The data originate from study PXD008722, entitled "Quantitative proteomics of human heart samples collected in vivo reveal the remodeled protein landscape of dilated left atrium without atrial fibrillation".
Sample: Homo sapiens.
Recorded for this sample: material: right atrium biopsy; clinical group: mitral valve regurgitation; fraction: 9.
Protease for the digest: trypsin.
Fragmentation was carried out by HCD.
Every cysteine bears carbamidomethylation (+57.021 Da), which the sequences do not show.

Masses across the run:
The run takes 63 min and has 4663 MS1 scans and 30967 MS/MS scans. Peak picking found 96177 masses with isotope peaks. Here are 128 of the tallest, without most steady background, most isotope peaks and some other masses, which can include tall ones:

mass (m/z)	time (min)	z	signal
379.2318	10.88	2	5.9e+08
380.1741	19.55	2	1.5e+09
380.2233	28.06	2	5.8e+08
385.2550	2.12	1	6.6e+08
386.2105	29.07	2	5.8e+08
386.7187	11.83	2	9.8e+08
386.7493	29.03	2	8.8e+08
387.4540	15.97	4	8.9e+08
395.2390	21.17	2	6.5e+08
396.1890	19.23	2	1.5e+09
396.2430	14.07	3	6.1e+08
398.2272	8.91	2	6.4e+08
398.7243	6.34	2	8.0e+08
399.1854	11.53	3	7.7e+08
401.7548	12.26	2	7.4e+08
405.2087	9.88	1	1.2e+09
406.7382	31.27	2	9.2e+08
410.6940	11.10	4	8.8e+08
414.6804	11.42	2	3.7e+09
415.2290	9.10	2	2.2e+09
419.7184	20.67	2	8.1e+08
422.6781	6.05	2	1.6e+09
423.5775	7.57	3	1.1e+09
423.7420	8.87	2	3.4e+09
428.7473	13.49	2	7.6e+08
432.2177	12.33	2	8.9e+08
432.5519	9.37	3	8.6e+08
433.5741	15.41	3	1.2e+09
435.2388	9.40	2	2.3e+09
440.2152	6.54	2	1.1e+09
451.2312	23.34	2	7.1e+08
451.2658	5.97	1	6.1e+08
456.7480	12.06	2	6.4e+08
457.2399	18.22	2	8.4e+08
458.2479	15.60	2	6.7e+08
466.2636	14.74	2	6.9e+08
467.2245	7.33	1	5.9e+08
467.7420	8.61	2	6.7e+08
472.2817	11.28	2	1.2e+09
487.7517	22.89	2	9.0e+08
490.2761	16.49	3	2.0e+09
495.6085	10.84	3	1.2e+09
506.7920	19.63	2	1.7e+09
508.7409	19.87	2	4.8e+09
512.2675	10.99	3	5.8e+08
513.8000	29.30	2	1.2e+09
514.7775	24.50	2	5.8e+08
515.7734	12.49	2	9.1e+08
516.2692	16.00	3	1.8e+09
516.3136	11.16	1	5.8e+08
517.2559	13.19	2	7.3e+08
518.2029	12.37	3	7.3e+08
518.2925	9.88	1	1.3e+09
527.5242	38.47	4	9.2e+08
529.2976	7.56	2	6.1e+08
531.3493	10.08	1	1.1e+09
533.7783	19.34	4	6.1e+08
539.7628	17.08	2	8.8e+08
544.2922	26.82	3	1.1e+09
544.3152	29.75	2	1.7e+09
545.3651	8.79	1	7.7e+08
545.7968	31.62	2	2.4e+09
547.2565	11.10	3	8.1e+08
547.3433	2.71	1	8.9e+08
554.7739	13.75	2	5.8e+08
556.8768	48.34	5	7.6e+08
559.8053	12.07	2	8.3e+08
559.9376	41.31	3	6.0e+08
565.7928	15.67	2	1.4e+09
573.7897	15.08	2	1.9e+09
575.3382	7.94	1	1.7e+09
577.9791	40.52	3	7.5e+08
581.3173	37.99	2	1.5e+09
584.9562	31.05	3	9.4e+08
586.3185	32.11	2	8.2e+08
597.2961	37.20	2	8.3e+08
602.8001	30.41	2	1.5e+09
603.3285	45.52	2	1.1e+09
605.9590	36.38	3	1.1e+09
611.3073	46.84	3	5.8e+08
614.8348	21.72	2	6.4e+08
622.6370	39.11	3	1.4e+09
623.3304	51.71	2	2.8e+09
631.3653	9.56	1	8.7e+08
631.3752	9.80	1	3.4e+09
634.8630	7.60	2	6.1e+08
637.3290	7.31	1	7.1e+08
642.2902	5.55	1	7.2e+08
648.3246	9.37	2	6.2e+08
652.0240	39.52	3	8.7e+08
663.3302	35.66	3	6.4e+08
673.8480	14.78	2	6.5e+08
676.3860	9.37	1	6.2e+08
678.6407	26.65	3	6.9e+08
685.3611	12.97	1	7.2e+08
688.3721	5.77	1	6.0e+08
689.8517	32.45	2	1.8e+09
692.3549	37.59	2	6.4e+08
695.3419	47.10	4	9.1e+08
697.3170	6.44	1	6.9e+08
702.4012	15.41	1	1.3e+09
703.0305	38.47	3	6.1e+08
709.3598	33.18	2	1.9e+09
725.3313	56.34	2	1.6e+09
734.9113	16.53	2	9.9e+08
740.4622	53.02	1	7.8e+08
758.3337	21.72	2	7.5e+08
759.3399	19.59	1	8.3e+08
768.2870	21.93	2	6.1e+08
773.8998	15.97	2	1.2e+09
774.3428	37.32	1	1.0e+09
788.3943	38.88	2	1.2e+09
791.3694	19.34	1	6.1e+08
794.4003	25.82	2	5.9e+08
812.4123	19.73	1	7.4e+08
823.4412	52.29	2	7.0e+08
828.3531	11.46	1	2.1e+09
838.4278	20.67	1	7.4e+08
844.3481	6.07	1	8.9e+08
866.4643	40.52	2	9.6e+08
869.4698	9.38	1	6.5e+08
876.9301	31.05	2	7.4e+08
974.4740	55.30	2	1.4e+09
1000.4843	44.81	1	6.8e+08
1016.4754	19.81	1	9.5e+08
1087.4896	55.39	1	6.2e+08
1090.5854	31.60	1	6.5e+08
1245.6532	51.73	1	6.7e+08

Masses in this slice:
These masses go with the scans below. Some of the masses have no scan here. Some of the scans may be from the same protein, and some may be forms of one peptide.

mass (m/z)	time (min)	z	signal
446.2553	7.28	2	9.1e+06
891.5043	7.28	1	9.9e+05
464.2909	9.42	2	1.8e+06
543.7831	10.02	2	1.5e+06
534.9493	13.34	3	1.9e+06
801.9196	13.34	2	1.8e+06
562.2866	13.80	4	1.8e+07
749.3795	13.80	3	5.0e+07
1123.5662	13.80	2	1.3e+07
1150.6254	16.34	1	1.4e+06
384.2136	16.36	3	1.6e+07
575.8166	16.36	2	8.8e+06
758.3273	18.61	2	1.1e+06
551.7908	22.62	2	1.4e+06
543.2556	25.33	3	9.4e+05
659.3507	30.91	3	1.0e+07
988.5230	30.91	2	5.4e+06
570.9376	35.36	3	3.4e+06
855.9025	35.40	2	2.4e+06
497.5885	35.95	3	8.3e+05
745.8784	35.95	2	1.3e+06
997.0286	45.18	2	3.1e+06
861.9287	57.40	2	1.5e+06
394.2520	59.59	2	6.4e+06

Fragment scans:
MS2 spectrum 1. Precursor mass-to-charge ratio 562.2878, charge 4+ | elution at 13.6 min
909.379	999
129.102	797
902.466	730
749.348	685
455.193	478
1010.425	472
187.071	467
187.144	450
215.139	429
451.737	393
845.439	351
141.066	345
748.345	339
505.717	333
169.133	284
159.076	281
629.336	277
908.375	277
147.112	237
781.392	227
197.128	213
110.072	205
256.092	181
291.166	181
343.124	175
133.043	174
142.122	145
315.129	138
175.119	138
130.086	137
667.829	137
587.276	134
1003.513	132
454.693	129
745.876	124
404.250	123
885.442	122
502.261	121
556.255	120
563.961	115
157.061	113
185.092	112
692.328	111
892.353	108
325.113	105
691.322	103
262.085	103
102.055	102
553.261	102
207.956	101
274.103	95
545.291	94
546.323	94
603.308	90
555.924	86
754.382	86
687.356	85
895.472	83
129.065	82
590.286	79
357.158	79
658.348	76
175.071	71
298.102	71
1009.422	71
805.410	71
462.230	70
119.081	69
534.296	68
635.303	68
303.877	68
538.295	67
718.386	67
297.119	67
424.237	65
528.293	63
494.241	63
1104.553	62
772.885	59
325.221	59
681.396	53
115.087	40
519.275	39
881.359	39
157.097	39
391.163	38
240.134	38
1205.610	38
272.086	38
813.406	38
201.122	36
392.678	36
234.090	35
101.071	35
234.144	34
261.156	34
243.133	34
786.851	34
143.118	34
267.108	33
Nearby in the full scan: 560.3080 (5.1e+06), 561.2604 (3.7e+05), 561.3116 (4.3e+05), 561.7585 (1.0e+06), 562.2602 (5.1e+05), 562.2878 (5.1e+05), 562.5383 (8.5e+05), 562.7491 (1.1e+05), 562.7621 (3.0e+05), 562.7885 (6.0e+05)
Top hit: ADSSPVKAGVETTTPSKQSNNK (0.99)
Peak identities:
Imm-Q: 101.07
Imm-E: 102.06
y1-H2O: 129.10
y1-NH3: 130.09
y1: 147.11
a2: 159.08
b2: 187.07
y6^3: 240.13
b3-H2O: 256.09
y2: 261.16
b3: 274.10
PVK internal: 325.22
b4-H2O: 343.12
y8^2: 451.74
y4: 462.23
y9^2: 502.26
y16^3: 563.96
y5: 590.29
y11^2: 603.31
y18^3: 629.34
y19^3: 658.35
y12^2: 667.83
y20^3: 687.36
y6: 718.39
y14^2: 745.88
y15-NH3^2: 772.89
y15^2: 781.39
y7: 805.41
b9: 813.41
y16^2: 845.44
y8-NH3: 885.44
y8: 902.47
y9: 1003.51
y10: 1104.55
y11: 1205.61

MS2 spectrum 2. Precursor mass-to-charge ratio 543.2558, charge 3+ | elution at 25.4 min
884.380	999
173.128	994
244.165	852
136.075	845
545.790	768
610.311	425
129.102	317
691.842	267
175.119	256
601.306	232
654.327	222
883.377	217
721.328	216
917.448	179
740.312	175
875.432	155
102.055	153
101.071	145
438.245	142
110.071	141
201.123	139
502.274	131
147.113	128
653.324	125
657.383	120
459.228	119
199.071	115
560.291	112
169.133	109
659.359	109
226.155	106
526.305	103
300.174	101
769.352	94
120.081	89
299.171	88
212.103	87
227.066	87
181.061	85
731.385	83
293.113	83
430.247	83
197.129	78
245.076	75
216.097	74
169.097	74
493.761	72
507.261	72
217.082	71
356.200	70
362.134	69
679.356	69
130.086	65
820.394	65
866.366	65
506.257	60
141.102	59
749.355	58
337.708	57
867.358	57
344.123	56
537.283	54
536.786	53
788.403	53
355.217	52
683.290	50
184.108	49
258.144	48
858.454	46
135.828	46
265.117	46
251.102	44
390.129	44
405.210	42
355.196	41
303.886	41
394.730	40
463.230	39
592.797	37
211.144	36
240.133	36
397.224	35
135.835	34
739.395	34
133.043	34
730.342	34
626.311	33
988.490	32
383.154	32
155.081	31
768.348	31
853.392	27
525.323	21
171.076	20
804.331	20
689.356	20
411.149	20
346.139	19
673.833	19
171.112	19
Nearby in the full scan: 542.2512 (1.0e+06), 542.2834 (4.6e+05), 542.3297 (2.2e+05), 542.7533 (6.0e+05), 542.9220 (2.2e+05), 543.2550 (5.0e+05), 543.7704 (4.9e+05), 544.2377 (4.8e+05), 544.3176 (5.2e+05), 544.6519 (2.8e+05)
Top hit: EDYESQSNPVFRR via the M+1 peak (0.99)
Peak identities:
Imm-Q: 101.07
a1: 102.06
Imm-F: 120.08
Imm-Y: 136.08
y1: 175.12
a2: 217.08
b2-H2O: 227.07
b2: 245.08
y5^2: 337.71
b3-H2O: 390.13
y6^2: 394.73
y7^2: 438.25
y8-NH3^2: 493.76
y8^2: 502.27
y9-H2O^2: 536.79
y9-H2O^2+i: 537.28
y9^2: 545.79
y10-H2O^2: 601.31
y10^2: 610.31
y5-NH3: 657.38
y11^2: 691.84
y12^2: 749.36
y7-NH3: 858.45

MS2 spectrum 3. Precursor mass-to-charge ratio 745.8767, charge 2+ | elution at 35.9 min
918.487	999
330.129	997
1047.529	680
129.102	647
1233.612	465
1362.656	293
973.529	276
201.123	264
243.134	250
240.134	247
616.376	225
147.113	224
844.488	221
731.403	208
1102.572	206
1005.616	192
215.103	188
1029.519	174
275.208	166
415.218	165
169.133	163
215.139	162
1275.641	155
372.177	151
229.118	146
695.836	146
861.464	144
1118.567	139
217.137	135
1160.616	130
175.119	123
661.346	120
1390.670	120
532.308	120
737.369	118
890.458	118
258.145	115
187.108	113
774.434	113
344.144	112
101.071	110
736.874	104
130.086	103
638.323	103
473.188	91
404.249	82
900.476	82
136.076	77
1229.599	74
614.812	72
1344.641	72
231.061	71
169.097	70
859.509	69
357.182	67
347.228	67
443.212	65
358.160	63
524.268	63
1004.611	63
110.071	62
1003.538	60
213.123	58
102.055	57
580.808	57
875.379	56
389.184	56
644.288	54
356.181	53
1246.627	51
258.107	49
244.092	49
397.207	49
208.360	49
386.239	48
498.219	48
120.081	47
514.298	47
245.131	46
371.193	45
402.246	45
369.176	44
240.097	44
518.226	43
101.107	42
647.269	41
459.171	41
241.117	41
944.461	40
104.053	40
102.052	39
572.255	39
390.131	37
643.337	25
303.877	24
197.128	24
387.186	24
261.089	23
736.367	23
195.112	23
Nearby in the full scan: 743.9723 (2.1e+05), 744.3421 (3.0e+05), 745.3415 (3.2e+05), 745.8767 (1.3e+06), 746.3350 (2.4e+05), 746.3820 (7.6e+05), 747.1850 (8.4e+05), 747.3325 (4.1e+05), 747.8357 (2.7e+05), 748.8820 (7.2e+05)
Top hit: KEMEELDTLNIR (0.99)
Peak identities:
a1: 101.11
Imm-E: 102.06
Imm-M: 104.05
y1: 175.12
b2-H2O: 240.13
b2-NH3: 241.12
b2: 258.15
ELD internal: 358.16
EEL internal: 372.18
b3: 389.18
EME internal: 390.13
y3: 402.25
b4: 518.23
y5: 616.38
b5: 647.27
y6: 731.40
precursor-H2O^2: 736.87
precursor-NH3^2: 737.37
y7: 844.49
b7: 875.38
y8: 973.53
y9: 1102.57
y10: 1233.61
y11-H2O: 1344.64
y11: 1362.66

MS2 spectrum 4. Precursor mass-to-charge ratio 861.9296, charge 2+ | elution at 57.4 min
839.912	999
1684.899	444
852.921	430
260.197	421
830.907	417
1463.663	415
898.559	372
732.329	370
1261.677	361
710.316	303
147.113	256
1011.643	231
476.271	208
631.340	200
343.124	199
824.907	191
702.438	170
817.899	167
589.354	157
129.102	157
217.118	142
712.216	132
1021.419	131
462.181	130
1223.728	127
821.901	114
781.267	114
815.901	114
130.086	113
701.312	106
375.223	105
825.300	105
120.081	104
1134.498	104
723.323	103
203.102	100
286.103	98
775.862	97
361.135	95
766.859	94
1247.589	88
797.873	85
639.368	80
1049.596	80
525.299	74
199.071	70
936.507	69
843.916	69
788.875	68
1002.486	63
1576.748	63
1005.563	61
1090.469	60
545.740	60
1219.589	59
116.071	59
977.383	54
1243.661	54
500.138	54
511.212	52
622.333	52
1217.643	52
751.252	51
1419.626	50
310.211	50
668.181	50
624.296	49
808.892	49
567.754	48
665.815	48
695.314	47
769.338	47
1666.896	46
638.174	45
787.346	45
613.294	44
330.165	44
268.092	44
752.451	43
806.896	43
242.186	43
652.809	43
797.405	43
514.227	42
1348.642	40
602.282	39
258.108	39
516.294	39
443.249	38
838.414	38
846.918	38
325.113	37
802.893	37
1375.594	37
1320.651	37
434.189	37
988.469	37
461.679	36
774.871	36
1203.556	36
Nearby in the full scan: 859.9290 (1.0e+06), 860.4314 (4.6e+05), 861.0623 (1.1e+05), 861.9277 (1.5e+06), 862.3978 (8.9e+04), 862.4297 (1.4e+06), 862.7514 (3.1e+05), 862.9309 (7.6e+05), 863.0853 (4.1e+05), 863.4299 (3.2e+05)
Top hit: S(ph)SSGTPDLPVLLTDLK (0.65) or SSSGT(ph)PDLPVLLTDLK (0.10) or SS(ph)SGTPDLPVLLTDLK (0.10) or SSS(ph)GTPDLPVLLTDLK (0.10)
Peak identities, assuming the first:
y1-H2O: 129.10
y1-NH3: 130.09
y1: 147.11
y2-H2O: 242.19
y2: 260.20
LPV internal: 310.21
LTD internal: 330.17
y3: 375.22
LLTD internal: 443.25
y4: 476.27
b5: 500.14
y5: 589.35
PVLLTD internal: 639.37
y6: 702.44
b7: 712.22
b8: 825.30
precursor-H2O^2: 852.92
y8: 898.56
y9: 1011.64
b10: 1021.42
b11: 1134.50
a12: 1219.59
y11: 1223.73
b12: 1247.59
b13: 1348.64
b14: 1463.66
b15: 1576.75

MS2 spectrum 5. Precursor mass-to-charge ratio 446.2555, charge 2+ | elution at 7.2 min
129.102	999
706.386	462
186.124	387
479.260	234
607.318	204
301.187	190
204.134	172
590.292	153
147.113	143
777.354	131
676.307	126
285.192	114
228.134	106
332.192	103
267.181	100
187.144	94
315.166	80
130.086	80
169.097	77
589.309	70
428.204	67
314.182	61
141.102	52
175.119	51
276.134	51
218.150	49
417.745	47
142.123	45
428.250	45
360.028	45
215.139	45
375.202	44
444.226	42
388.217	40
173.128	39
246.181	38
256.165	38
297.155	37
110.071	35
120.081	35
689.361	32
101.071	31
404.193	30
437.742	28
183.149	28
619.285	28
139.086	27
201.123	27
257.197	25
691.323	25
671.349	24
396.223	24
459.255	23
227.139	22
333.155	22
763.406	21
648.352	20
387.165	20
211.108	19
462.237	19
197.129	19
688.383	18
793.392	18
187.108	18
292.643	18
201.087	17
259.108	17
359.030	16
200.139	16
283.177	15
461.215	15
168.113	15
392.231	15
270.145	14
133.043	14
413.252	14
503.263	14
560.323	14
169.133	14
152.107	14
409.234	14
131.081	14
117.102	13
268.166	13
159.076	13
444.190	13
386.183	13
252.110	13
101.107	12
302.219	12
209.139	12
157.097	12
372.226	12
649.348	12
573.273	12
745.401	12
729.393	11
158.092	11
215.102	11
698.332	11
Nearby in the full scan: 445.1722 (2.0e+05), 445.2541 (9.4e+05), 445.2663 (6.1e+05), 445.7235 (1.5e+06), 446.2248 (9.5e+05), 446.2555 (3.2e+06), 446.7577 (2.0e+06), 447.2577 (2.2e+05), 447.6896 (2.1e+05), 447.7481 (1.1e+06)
Top hit: GKVQFQGK (0.99)
Peak identities:
Imm-Q: 101.07
Imm-K: 101.11
Imm-F: 120.08
y1-H2O: 129.10
y1-NH3: 130.09
y1: 147.11
b2-H2O: 168.11
b2-NH3: 169.10
b2: 186.12
y2-NH3: 187.11
VQ-CO internal: 200.14
y2: 204.13
VQ internal: 228.13
a3: 257.20
b3-H2O: 267.18
b3-NH3: 268.17
QF internal: 276.13
b3: 285.19
y3-H2O: 314.18
y3-NH3: 315.17
y3: 332.19
FQG internal: 333.16
VQF internal: 375.20
b4-NH3: 396.22
QFQ internal: 404.19
y7-NH3^2: 409.23
b4: 413.25
y7^2: 417.75
precursor-NH3^2: 437.74
QFQG internal: 461.22
y4-NH3: 462.24
y4: 479.26
VQFQ internal: 503.26
b5: 560.32
y5-NH3: 590.29
y5: 607.32
b6-NH3: 671.35
b6: 688.38
y6-NH3: 689.36
y6: 706.39
b7: 745.40

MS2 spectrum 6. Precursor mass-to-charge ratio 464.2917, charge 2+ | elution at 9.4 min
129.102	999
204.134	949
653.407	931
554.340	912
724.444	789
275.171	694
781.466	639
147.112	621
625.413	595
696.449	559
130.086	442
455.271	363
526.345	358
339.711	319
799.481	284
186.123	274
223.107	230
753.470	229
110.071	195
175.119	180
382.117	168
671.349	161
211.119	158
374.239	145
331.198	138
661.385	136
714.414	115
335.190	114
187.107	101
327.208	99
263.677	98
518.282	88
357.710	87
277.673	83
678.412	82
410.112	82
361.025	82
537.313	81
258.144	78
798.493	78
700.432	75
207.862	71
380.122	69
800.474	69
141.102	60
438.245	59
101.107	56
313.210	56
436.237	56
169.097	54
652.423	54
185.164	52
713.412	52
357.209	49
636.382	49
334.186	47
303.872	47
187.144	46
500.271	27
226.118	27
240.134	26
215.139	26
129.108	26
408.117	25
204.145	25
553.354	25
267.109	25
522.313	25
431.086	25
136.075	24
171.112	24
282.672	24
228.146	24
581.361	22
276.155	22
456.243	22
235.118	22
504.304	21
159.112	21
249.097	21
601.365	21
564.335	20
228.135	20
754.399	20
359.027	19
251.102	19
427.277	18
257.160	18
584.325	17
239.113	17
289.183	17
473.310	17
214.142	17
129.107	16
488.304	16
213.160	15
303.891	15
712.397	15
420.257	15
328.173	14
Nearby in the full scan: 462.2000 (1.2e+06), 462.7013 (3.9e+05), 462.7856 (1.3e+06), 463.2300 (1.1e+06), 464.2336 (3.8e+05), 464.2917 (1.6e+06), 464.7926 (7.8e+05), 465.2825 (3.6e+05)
Top hit: ARVQVVAGK (0.99)
Peak identities:
Imm-K: 101.11
y1-H2O: 129.10
y1-NH3: 130.09
y1: 147.11
VA internal: 171.11
y2-H2O: 186.12
y2-NH3: 187.11
y2: 204.13
b2-NH3: 211.12
VQ internal: 228.14
b2: 228.15
y3-H2O: 257.16
y3-NH3: 258.14
y3: 275.17
b5^2: 277.67
y4-NH3: 357.21
y4: 374.24
y8-NH3^2: 420.26
a4: 427.28
b4-NH3: 438.25
b4: 455.27
y5: 473.31
a5: 526.35
b5-NH3: 537.31
b5: 554.34
y6: 601.37
a6: 625.41
b6-NH3: 636.38
b6: 653.41
a7: 696.45
y7: 700.43
b7: 724.44
a8: 753.47
b8: 781.47

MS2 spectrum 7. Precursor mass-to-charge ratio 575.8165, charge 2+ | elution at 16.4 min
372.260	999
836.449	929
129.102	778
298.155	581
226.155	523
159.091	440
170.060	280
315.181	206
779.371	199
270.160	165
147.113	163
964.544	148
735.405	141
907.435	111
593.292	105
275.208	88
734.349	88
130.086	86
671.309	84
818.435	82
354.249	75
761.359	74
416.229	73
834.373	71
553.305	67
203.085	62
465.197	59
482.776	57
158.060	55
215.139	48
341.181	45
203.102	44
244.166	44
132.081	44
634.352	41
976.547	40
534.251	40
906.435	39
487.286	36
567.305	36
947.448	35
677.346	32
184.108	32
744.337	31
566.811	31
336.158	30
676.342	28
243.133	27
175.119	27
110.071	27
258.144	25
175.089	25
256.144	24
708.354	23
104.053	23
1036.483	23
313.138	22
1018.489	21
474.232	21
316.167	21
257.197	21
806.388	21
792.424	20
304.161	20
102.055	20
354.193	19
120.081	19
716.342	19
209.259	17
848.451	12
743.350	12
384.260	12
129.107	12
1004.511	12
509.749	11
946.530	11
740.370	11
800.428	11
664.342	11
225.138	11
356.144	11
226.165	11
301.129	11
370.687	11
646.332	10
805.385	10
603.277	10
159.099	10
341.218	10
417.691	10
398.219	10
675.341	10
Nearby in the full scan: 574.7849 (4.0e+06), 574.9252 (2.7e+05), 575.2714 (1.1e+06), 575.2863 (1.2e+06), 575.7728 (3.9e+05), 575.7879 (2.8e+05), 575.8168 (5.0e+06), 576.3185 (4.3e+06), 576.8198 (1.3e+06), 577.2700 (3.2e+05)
Top hit: WKTTFDPKK (0.99)
Peak identities:
Imm-F: 120.08
y1-H2O: 129.10
y1-NH3: 130.09
y1: 147.11
Imm-W: 159.09
TT internal: 203.10
PK internal: 226.16
y2-H2O: 257.20
y2: 275.21
b2-NH3: 298.16
b2: 315.18
DPK internal: 341.18
y3-H2O: 354.25
y3: 372.26
b3-H2O: 398.22
b3: 416.23
TTFD internal: 465.20
y8^2: 482.78
y4: 487.29
precursor-H2O^2: 566.81
precursor-NH3^2: 567.31
y5: 634.35
b5-H2O: 646.33
b5: 664.34
y6: 735.41
b6-H2O: 761.36
b6: 779.37
y7-H2O: 818.44
y7: 836.45
y8-H2O: 946.53
y8: 964.54
b8: 1004.51

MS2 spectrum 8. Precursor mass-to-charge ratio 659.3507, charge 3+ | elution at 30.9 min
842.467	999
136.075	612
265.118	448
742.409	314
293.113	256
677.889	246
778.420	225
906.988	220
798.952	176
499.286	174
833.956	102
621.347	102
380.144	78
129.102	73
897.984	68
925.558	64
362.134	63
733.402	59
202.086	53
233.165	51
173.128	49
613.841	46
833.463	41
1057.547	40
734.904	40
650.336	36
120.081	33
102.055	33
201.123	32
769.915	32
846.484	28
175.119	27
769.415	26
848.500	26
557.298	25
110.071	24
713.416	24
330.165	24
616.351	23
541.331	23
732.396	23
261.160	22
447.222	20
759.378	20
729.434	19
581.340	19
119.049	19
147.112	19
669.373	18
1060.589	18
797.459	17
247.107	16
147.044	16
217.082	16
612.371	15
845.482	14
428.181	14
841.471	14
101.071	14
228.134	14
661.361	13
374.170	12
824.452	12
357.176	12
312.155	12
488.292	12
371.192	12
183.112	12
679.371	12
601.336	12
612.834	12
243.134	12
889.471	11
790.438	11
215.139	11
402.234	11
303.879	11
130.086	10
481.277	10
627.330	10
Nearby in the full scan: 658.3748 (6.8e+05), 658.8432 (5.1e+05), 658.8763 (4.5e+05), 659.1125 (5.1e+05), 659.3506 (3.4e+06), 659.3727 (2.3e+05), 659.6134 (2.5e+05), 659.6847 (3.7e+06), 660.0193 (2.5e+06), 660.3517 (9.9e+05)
Top hit: YESLELCRPVLQQGRK (0.99)
Peak identities:
Imm-Q: 101.07
Imm-E: 102.06
y1-H2O: 129.10
y1-NH3: 130.09
Imm-Y: 136.08
y1: 147.11
SL-CO internal: 173.13
SL-H2O internal: 183.11
SL internal: 201.12
LE-CO internal: 215.14
ES internal: 217.08
LE internal: 243.13
a2: 265.12
b2: 293.11
ESL-H2O internal: 312.16
ESL internal: 330.17
b3-H2O: 362.13
b3: 380.14
y4: 488.29
y9^2: 541.33
y10-NH3^2: 612.83
y5: 616.35
y10^2: 621.35
y11-NH3^2: 669.37
y11^2: 677.89
y6: 729.43
y12-H2O^2: 733.40
y12^2: 742.41
y13-NH3^2: 790.44
y13^2: 798.95
y14-H2O^2: 833.46
y14-NH3^2: 833.96
y14^2: 842.47
y15-H2O^2: 897.98
y15^2: 906.99
y8: 925.56

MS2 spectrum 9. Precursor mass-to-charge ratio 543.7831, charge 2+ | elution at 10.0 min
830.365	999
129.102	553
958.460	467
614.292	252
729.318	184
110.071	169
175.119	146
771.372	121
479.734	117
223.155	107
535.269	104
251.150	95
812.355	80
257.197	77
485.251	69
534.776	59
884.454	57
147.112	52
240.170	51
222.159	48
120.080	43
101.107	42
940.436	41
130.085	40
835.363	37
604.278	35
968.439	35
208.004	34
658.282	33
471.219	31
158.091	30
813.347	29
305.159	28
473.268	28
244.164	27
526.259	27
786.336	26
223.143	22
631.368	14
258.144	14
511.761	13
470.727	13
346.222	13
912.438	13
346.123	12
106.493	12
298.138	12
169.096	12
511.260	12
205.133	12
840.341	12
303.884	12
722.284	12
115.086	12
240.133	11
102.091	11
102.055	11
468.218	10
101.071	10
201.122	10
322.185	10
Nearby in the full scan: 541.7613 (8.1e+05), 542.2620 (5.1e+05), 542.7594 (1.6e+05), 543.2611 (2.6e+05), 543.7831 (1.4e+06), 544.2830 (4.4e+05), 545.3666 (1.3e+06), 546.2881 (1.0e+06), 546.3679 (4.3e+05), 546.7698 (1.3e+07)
Top hit: KKTDEYFR (0.99)
Peak identities:
a1: 101.11
Imm-E: 102.06
Imm-F: 120.08
y1-NH3: 158.09
y1: 175.12
b2-NH3: 240.17
b2: 257.20
y2-NH3: 305.16
y2: 322.19
TDE internal: 346.12
y3-NH3: 468.22
y7-H2O^2: 470.73
y7-NH3^2: 471.22
b4: 473.27
y7^2: 479.73
y3: 485.25
precursor-H2O^2: 534.78
precursor-NH3^2: 535.27
y4: 614.29
y5: 729.32
y6-H2O: 812.36
y6-NH3: 813.35
y6: 830.37
a7: 884.45
b7: 912.44
y7: 958.46

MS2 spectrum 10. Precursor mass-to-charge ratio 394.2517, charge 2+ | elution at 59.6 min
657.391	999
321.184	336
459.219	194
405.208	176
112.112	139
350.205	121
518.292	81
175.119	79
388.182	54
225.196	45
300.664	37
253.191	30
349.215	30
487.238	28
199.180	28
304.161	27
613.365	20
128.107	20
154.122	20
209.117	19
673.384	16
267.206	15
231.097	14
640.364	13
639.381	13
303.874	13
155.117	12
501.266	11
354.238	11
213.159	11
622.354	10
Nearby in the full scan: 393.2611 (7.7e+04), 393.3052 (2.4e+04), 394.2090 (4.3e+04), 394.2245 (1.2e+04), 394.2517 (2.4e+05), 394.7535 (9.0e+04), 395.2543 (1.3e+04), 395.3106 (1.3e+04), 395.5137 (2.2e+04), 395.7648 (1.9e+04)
Top hit: none found

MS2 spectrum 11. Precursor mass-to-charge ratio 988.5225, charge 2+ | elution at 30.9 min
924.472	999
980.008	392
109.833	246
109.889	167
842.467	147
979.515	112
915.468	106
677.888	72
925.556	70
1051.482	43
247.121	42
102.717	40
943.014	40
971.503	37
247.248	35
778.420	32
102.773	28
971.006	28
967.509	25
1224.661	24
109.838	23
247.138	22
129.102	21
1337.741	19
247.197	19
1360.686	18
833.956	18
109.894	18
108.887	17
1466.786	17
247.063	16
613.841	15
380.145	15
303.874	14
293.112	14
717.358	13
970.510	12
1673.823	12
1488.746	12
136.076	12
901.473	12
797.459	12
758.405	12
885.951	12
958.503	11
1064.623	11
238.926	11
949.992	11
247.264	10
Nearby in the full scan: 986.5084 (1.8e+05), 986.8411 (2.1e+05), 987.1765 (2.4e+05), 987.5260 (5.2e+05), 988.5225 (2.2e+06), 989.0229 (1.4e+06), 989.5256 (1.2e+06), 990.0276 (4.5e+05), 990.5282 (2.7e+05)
Same neutral mass as scan 8, in a different charge state and at about the same time. Recurring here: that scan's b2, b3, y8, y11^2 and y14^2.
Top hit: YESLELCRPVLQQGRK (0.99)
Peak identities:
y1-H2O: 129.10
Imm-Y: 136.08
b2: 293.11
b3: 380.15
y11^2: 677.89
y14-NH3^2: 833.96
y14^2: 842.47
b15^2: 915.47
y8: 925.56
precursor-H2O^2: 979.52
precursor-NH3^2: 980.01
b8: 1051.48
y9-NH3: 1064.62
y10-NH3: 1224.66
y11-NH3: 1337.74
b11: 1360.69
y12-NH3: 1466.79
b12: 1488.75
b14: 1673.82

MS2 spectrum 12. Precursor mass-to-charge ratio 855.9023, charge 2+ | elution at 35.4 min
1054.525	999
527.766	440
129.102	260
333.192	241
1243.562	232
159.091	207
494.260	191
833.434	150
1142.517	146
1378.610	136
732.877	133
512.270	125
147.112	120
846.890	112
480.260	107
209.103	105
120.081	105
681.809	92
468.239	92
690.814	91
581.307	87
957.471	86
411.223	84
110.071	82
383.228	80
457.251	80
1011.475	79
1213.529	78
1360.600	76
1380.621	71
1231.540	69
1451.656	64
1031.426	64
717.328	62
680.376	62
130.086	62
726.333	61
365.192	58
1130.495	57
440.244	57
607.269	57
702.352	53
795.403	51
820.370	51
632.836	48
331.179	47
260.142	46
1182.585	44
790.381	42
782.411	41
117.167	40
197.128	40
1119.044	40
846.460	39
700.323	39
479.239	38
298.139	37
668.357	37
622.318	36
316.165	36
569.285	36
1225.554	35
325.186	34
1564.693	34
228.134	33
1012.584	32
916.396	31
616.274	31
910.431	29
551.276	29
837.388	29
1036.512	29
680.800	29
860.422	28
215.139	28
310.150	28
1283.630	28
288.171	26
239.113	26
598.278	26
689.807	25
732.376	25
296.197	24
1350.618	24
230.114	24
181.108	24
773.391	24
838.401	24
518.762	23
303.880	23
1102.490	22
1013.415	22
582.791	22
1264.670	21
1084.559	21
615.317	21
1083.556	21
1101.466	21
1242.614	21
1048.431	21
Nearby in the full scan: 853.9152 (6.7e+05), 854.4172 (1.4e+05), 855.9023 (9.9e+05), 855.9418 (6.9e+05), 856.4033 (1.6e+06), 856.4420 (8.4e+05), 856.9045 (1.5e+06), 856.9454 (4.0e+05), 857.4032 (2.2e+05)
Top hit: MKAHTMTDDVTFWK (0.99)
Peak identities:
Imm-H: 110.07
Imm-F: 120.08
y1-H2O: 129.10
y1-NH3: 130.09
y1: 147.11
Imm-W: 159.09
AH-CO internal: 181.11
AH internal: 209.10
HT internal: 239.11
b2: 260.14
AHT internal: 310.15
y2-NH3: 316.17
b3: 331.18
y2: 333.19
a4: 440.24
b4: 468.24
y3: 480.26
b5-H2O: 551.28
b5: 569.29
y4: 581.31
b11-H2O^2: 607.27
b11^2: 616.27
y5: 680.38
b12-H2O^2: 680.80
y11-H2O^2: 681.81
b12^2: 689.81
y11^2: 690.81
b6: 700.32
y12-H2O^2: 717.33
y12^2: 726.33
y13^2: 790.38
y6: 795.40
precursor-H2O^2: 846.89
y7: 910.43
b8: 916.40
y8: 1011.48
b9-H2O: 1013.42
b9: 1031.43
b10: 1130.50
y9: 1142.52
b11-H2O: 1213.53
y10-H2O: 1225.55
b11: 1231.54
y10: 1243.56
a12: 1350.62
b12-H2O: 1360.60
b12: 1378.61
y11: 1380.62
y12: 1451.66
b13: 1564.69

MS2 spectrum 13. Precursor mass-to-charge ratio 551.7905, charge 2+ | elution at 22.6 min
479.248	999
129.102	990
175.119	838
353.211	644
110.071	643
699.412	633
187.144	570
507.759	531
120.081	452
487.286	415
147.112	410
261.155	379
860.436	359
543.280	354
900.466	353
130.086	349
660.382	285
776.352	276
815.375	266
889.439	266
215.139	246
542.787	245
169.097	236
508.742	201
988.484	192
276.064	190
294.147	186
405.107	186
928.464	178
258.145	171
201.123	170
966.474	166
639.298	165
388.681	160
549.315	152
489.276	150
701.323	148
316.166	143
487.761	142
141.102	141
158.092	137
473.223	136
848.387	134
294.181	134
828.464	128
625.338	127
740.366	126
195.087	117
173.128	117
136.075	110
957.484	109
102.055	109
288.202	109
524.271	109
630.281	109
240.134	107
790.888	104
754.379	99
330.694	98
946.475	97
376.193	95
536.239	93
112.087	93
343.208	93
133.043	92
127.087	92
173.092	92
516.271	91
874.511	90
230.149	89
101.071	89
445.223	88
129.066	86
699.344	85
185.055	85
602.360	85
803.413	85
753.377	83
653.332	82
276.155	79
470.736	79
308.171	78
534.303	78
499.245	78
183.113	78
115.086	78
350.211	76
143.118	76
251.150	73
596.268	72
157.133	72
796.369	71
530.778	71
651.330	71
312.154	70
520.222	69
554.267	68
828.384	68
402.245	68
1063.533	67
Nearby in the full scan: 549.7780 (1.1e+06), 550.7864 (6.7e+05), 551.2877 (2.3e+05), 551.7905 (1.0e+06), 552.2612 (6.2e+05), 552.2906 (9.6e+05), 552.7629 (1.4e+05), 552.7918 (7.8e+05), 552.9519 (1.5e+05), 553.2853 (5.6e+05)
Top hit: AGPGDRFNIR (0.95)
Peak identities:
a2: 101.07
Imm-R-NH3: 112.09
Imm-F: 120.08
b2: 129.07
y1-NH3: 158.09
y1: 175.12
y2: 288.20
y5^2: 353.21
y3: 402.25
y8-NH3^2: 479.25
y8^2: 487.76
y9-NH3^2: 507.76
y9^2: 516.27
precursor-H2O^2: 542.79
precursor-NH3^2: 543.28
y4: 549.32
b6: 554.27
y6-NH3: 803.41
b8: 815.38
y7-NH3: 860.44
a9: 900.47
b9: 928.46
y8-NH3: 957.48
Probable second peptide in the scan: CDEPILSNR/2 at m/z 552.26, with b2 276.06, y3 376.19, b3 405.11, y4 489.28, y5 602.36, y6 699.41

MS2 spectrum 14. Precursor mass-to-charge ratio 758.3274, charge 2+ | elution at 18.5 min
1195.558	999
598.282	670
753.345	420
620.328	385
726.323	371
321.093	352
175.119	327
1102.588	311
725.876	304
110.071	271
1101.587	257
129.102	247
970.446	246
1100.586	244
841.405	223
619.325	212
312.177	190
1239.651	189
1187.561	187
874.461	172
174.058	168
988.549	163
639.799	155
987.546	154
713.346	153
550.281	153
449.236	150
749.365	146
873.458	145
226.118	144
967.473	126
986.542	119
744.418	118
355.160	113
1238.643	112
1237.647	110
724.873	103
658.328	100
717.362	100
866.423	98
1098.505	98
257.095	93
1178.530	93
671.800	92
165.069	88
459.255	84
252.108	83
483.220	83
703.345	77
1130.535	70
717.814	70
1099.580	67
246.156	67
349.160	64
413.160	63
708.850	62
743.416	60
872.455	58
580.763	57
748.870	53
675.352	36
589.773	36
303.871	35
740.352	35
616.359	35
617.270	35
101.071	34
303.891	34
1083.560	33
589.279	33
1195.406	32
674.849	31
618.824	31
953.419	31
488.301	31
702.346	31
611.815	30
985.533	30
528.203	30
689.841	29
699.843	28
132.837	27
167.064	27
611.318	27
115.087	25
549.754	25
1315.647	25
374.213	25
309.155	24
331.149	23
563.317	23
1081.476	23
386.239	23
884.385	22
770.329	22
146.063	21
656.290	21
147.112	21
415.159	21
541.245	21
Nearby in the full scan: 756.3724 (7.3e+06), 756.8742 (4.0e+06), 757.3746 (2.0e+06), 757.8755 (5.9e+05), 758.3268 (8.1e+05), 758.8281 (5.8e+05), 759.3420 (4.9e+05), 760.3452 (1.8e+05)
Top hit: (ac)-MM(ox)PQEQYTHHR (0.99)
Peak identities:
Imm-Q: 101.07
Imm-H: 110.07
a1: 146.06
b1: 174.06
y1: 175.12
b2-CH4SO: 257.10
y2: 312.18
b2: 321.09
PQE internal: 355.16
y3: 449.24
PQEQ internal: 483.22
y8-NH3^2: 541.25
y8^2: 549.75
y4: 550.28
y9-H2O^2: 589.28
y9-NH3^2: 589.77
y9^2: 598.28
y10-CH4SO^2: 639.80
y10^2: 671.80
y5: 713.35
precursor-CH4SO^2: 726.32
y6: 841.41
y7-NH3: 953.42
y7: 970.45
y8-NH3: 1081.48
y8: 1098.51
y9-NH3: 1178.53
y9: 1195.56
Probable second peptide in the scan: SIKGYTLPPHCSR/2 at m/z 758.39, with b4 386.24, y5 656.29, y6 753.35, y7 866.42, y8 967.47, y9 1130.54, y10 1187.56, y11 1315.65

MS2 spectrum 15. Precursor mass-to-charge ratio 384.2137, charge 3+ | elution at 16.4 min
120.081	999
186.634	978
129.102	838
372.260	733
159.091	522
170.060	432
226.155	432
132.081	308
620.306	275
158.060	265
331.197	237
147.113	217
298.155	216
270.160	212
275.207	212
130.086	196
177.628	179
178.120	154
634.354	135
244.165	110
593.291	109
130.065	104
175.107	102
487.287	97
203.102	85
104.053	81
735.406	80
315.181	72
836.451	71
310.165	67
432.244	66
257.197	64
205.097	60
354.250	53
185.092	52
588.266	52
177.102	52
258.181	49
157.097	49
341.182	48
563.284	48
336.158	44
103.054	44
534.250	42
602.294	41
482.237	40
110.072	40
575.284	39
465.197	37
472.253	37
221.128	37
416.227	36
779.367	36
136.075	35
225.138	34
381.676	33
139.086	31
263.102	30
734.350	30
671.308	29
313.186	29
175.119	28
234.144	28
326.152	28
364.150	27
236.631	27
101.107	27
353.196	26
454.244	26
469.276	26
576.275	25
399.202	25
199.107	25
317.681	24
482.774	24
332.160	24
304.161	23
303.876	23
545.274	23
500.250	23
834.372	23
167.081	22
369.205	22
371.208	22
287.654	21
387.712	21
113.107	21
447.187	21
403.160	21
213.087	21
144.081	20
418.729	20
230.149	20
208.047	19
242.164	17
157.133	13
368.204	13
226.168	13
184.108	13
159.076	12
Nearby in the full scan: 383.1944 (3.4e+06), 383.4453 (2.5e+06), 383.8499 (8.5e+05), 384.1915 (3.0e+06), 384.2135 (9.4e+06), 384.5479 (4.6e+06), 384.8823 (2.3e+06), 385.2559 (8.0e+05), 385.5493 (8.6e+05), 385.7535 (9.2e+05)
The same neutral mass as scan 7, in a different charge state and at about the same time. Shared peaks include that scan's y1, y2, y3, y4, y5, y6, y7 and y8^2.
Top hit: WKTTFDPKK (0.99)
Peak identities:
Imm-K: 101.11
Imm-F: 120.08
y1-H2O: 129.10
y1-NH3: 130.09
y1: 147.11
Imm-W: 159.09
TT-CO internal: 175.11
y3-NH3^2: 178.12
DP-CO internal: 185.09
y3^2: 186.63
TT internal: 203.10
DP internal: 213.09
PK internal: 226.16
KT internal: 230.15
y2-H2O: 257.20
y2-NH3: 258.18
FD internal: 263.10
y2: 275.21
b2-NH3: 298.16
KTT-H2O internal: 313.19
b2: 315.18
y5^2: 317.68
KTT internal: 331.20
DPK internal: 341.18
y3-H2O: 354.25
TFD internal: 364.15
y6^2: 368.20
y3: 372.26
b6-NH3^2: 381.68
b3-NH3: 399.20
b3: 416.23
y7^2: 418.73
TTFD internal: 465.20
y4-H2O: 469.28
y8^2: 482.77
y4: 487.29
b4-NH3: 500.25
y5: 634.35
y6: 735.41
b6: 779.37
y7: 836.45

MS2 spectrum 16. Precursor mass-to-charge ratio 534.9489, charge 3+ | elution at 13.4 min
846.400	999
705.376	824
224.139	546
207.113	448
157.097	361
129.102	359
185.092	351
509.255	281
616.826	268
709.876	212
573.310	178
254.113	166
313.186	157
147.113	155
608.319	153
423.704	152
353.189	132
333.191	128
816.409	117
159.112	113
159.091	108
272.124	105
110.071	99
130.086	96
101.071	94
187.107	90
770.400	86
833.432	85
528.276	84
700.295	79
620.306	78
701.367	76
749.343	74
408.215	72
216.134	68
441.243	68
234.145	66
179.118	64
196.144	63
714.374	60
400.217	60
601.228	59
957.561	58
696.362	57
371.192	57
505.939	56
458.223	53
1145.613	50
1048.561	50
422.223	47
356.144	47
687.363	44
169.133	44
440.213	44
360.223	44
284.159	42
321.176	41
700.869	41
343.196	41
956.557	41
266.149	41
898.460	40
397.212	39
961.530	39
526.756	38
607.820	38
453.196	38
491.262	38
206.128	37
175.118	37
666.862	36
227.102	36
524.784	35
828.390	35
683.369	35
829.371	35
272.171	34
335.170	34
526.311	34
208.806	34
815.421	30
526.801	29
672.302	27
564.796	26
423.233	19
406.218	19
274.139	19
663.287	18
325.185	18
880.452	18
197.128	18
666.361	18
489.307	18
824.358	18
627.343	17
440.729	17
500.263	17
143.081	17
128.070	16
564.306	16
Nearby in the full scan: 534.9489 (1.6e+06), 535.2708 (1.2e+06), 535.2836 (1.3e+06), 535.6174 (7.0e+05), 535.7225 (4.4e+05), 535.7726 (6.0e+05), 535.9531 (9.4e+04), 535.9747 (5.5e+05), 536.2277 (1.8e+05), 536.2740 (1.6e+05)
Top hit: SPSVSPSKQPVSTSSK (0.99)
Peak identities:
Imm-Q: 101.07
y1-H2O: 129.10
y1-NH3: 130.09
y1: 147.11
a2: 157.10
SV-CO internal: 159.11
PV-CO internal: 169.13
b2: 185.09
SV internal: 187.11
PV internal: 197.13
y2-H2O: 216.13
y2: 234.15
b3-H2O: 254.11
PSV-H2O internal: 266.15
b3: 272.12
SVS internal: 274.14
PSV internal: 284.16
PSK internal: 313.19
y3: 321.18
QPV internal: 325.19
a4: 343.20
y7^2: 353.19
b4: 371.19
SPSK internal: 400.22
y8-H2O^2: 408.22
y4: 422.22
b5-H2O: 440.21
b9-H2O^2: 440.73
PSKQ internal: 441.24
b5: 458.22
y15^3: 505.94
y5: 509.26
y10^2: 524.78
y11-H2O^2: 564.31
y11-NH3^2: 564.80
y11^2: 573.31
y12-H2O^2: 607.82
y6: 608.32
y12^2: 616.83
y13^2: 666.36
y7-H2O: 687.36
y14-H2O^2: 700.87
y14-NH3^2: 701.37
y7: 705.38
y14^2: 709.88
b8: 770.40
y8-H2O: 815.42
y8-NH3: 816.41
y8: 833.43
b9-H2O: 880.45
b9: 898.46
y9: 961.53
y10: 1048.56
y11: 1145.61

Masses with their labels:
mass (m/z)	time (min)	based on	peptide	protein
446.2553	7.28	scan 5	GKVQFQGK	SSB
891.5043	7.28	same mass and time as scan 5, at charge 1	GKVQFQGK	SSB
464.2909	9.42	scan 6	ARVQVVAGK	KNG1
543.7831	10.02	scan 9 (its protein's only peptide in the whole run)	KKTDEYFR	TBC1D17 (rests on one peptide)
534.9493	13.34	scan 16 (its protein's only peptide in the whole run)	SPSVSPSKQPVSTSSK	VPS50 (rests on one peptide)
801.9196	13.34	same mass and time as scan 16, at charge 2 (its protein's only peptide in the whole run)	SPSVSPSKQPVSTSSK	VPS50 (rests on one peptide)
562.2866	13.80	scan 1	ADSSPVKAGVETTTPSKQSNNK	IGLC2 (or a close relative)
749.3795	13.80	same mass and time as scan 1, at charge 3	ADSSPVKAGVETTTPSKQSNNK	IGLC2 (or a close relative)
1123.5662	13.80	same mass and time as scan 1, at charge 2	ADSSPVKAGVETTTPSKQSNNK	IGLC2 (or a close relative)
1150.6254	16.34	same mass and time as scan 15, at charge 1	WKTTFDPKK	SERPING1
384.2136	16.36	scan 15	WKTTFDPKK	SERPING1
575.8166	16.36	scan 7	WKTTFDPKK	SERPING1
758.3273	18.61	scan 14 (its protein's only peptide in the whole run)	(ac)-MM(ox)PQEQYTHHR	SGCD (or a close relative) (rests on one peptide)
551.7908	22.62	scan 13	AGPGDRFNIR	DCAF6 (or a close relative)
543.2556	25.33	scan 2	EDYESQSNPVFRR via the M+1 peak	CLCC1
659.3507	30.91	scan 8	YESLELCRPVLQQGRK	CLTC
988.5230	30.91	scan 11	YESLELCRPVLQQGRK	CLTC
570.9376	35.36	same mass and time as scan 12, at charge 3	MKAHTMTDDVTFWK	CLTC
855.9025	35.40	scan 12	MKAHTMTDDVTFWK	CLTC
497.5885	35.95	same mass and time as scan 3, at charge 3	KEMEELDTLNIR	DCAF6 (or a close relative)
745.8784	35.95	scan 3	KEMEELDTLNIR	DCAF6 (or a close relative)
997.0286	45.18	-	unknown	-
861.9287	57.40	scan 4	S(ph)SSGTPDLPVLLTDLK (site uncertain)	ALDH1A1
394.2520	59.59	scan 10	unknown	-

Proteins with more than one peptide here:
- Scans 3 and 13: 2 peptides of Isoform 3 of DDB1- and CUL4-associated factor 6 (DCAF6, Q58WW2-3). These scans cover residues 748-757 and 785-796 of its 951 residues. Each could also come from a close relative.
- Scans 8, 11 and 12: 2 peptides of Clathrin heavy chain 1 (CLTC, Q00610). These scans cover residues 99-112 and 430-445 of its 1675 residues.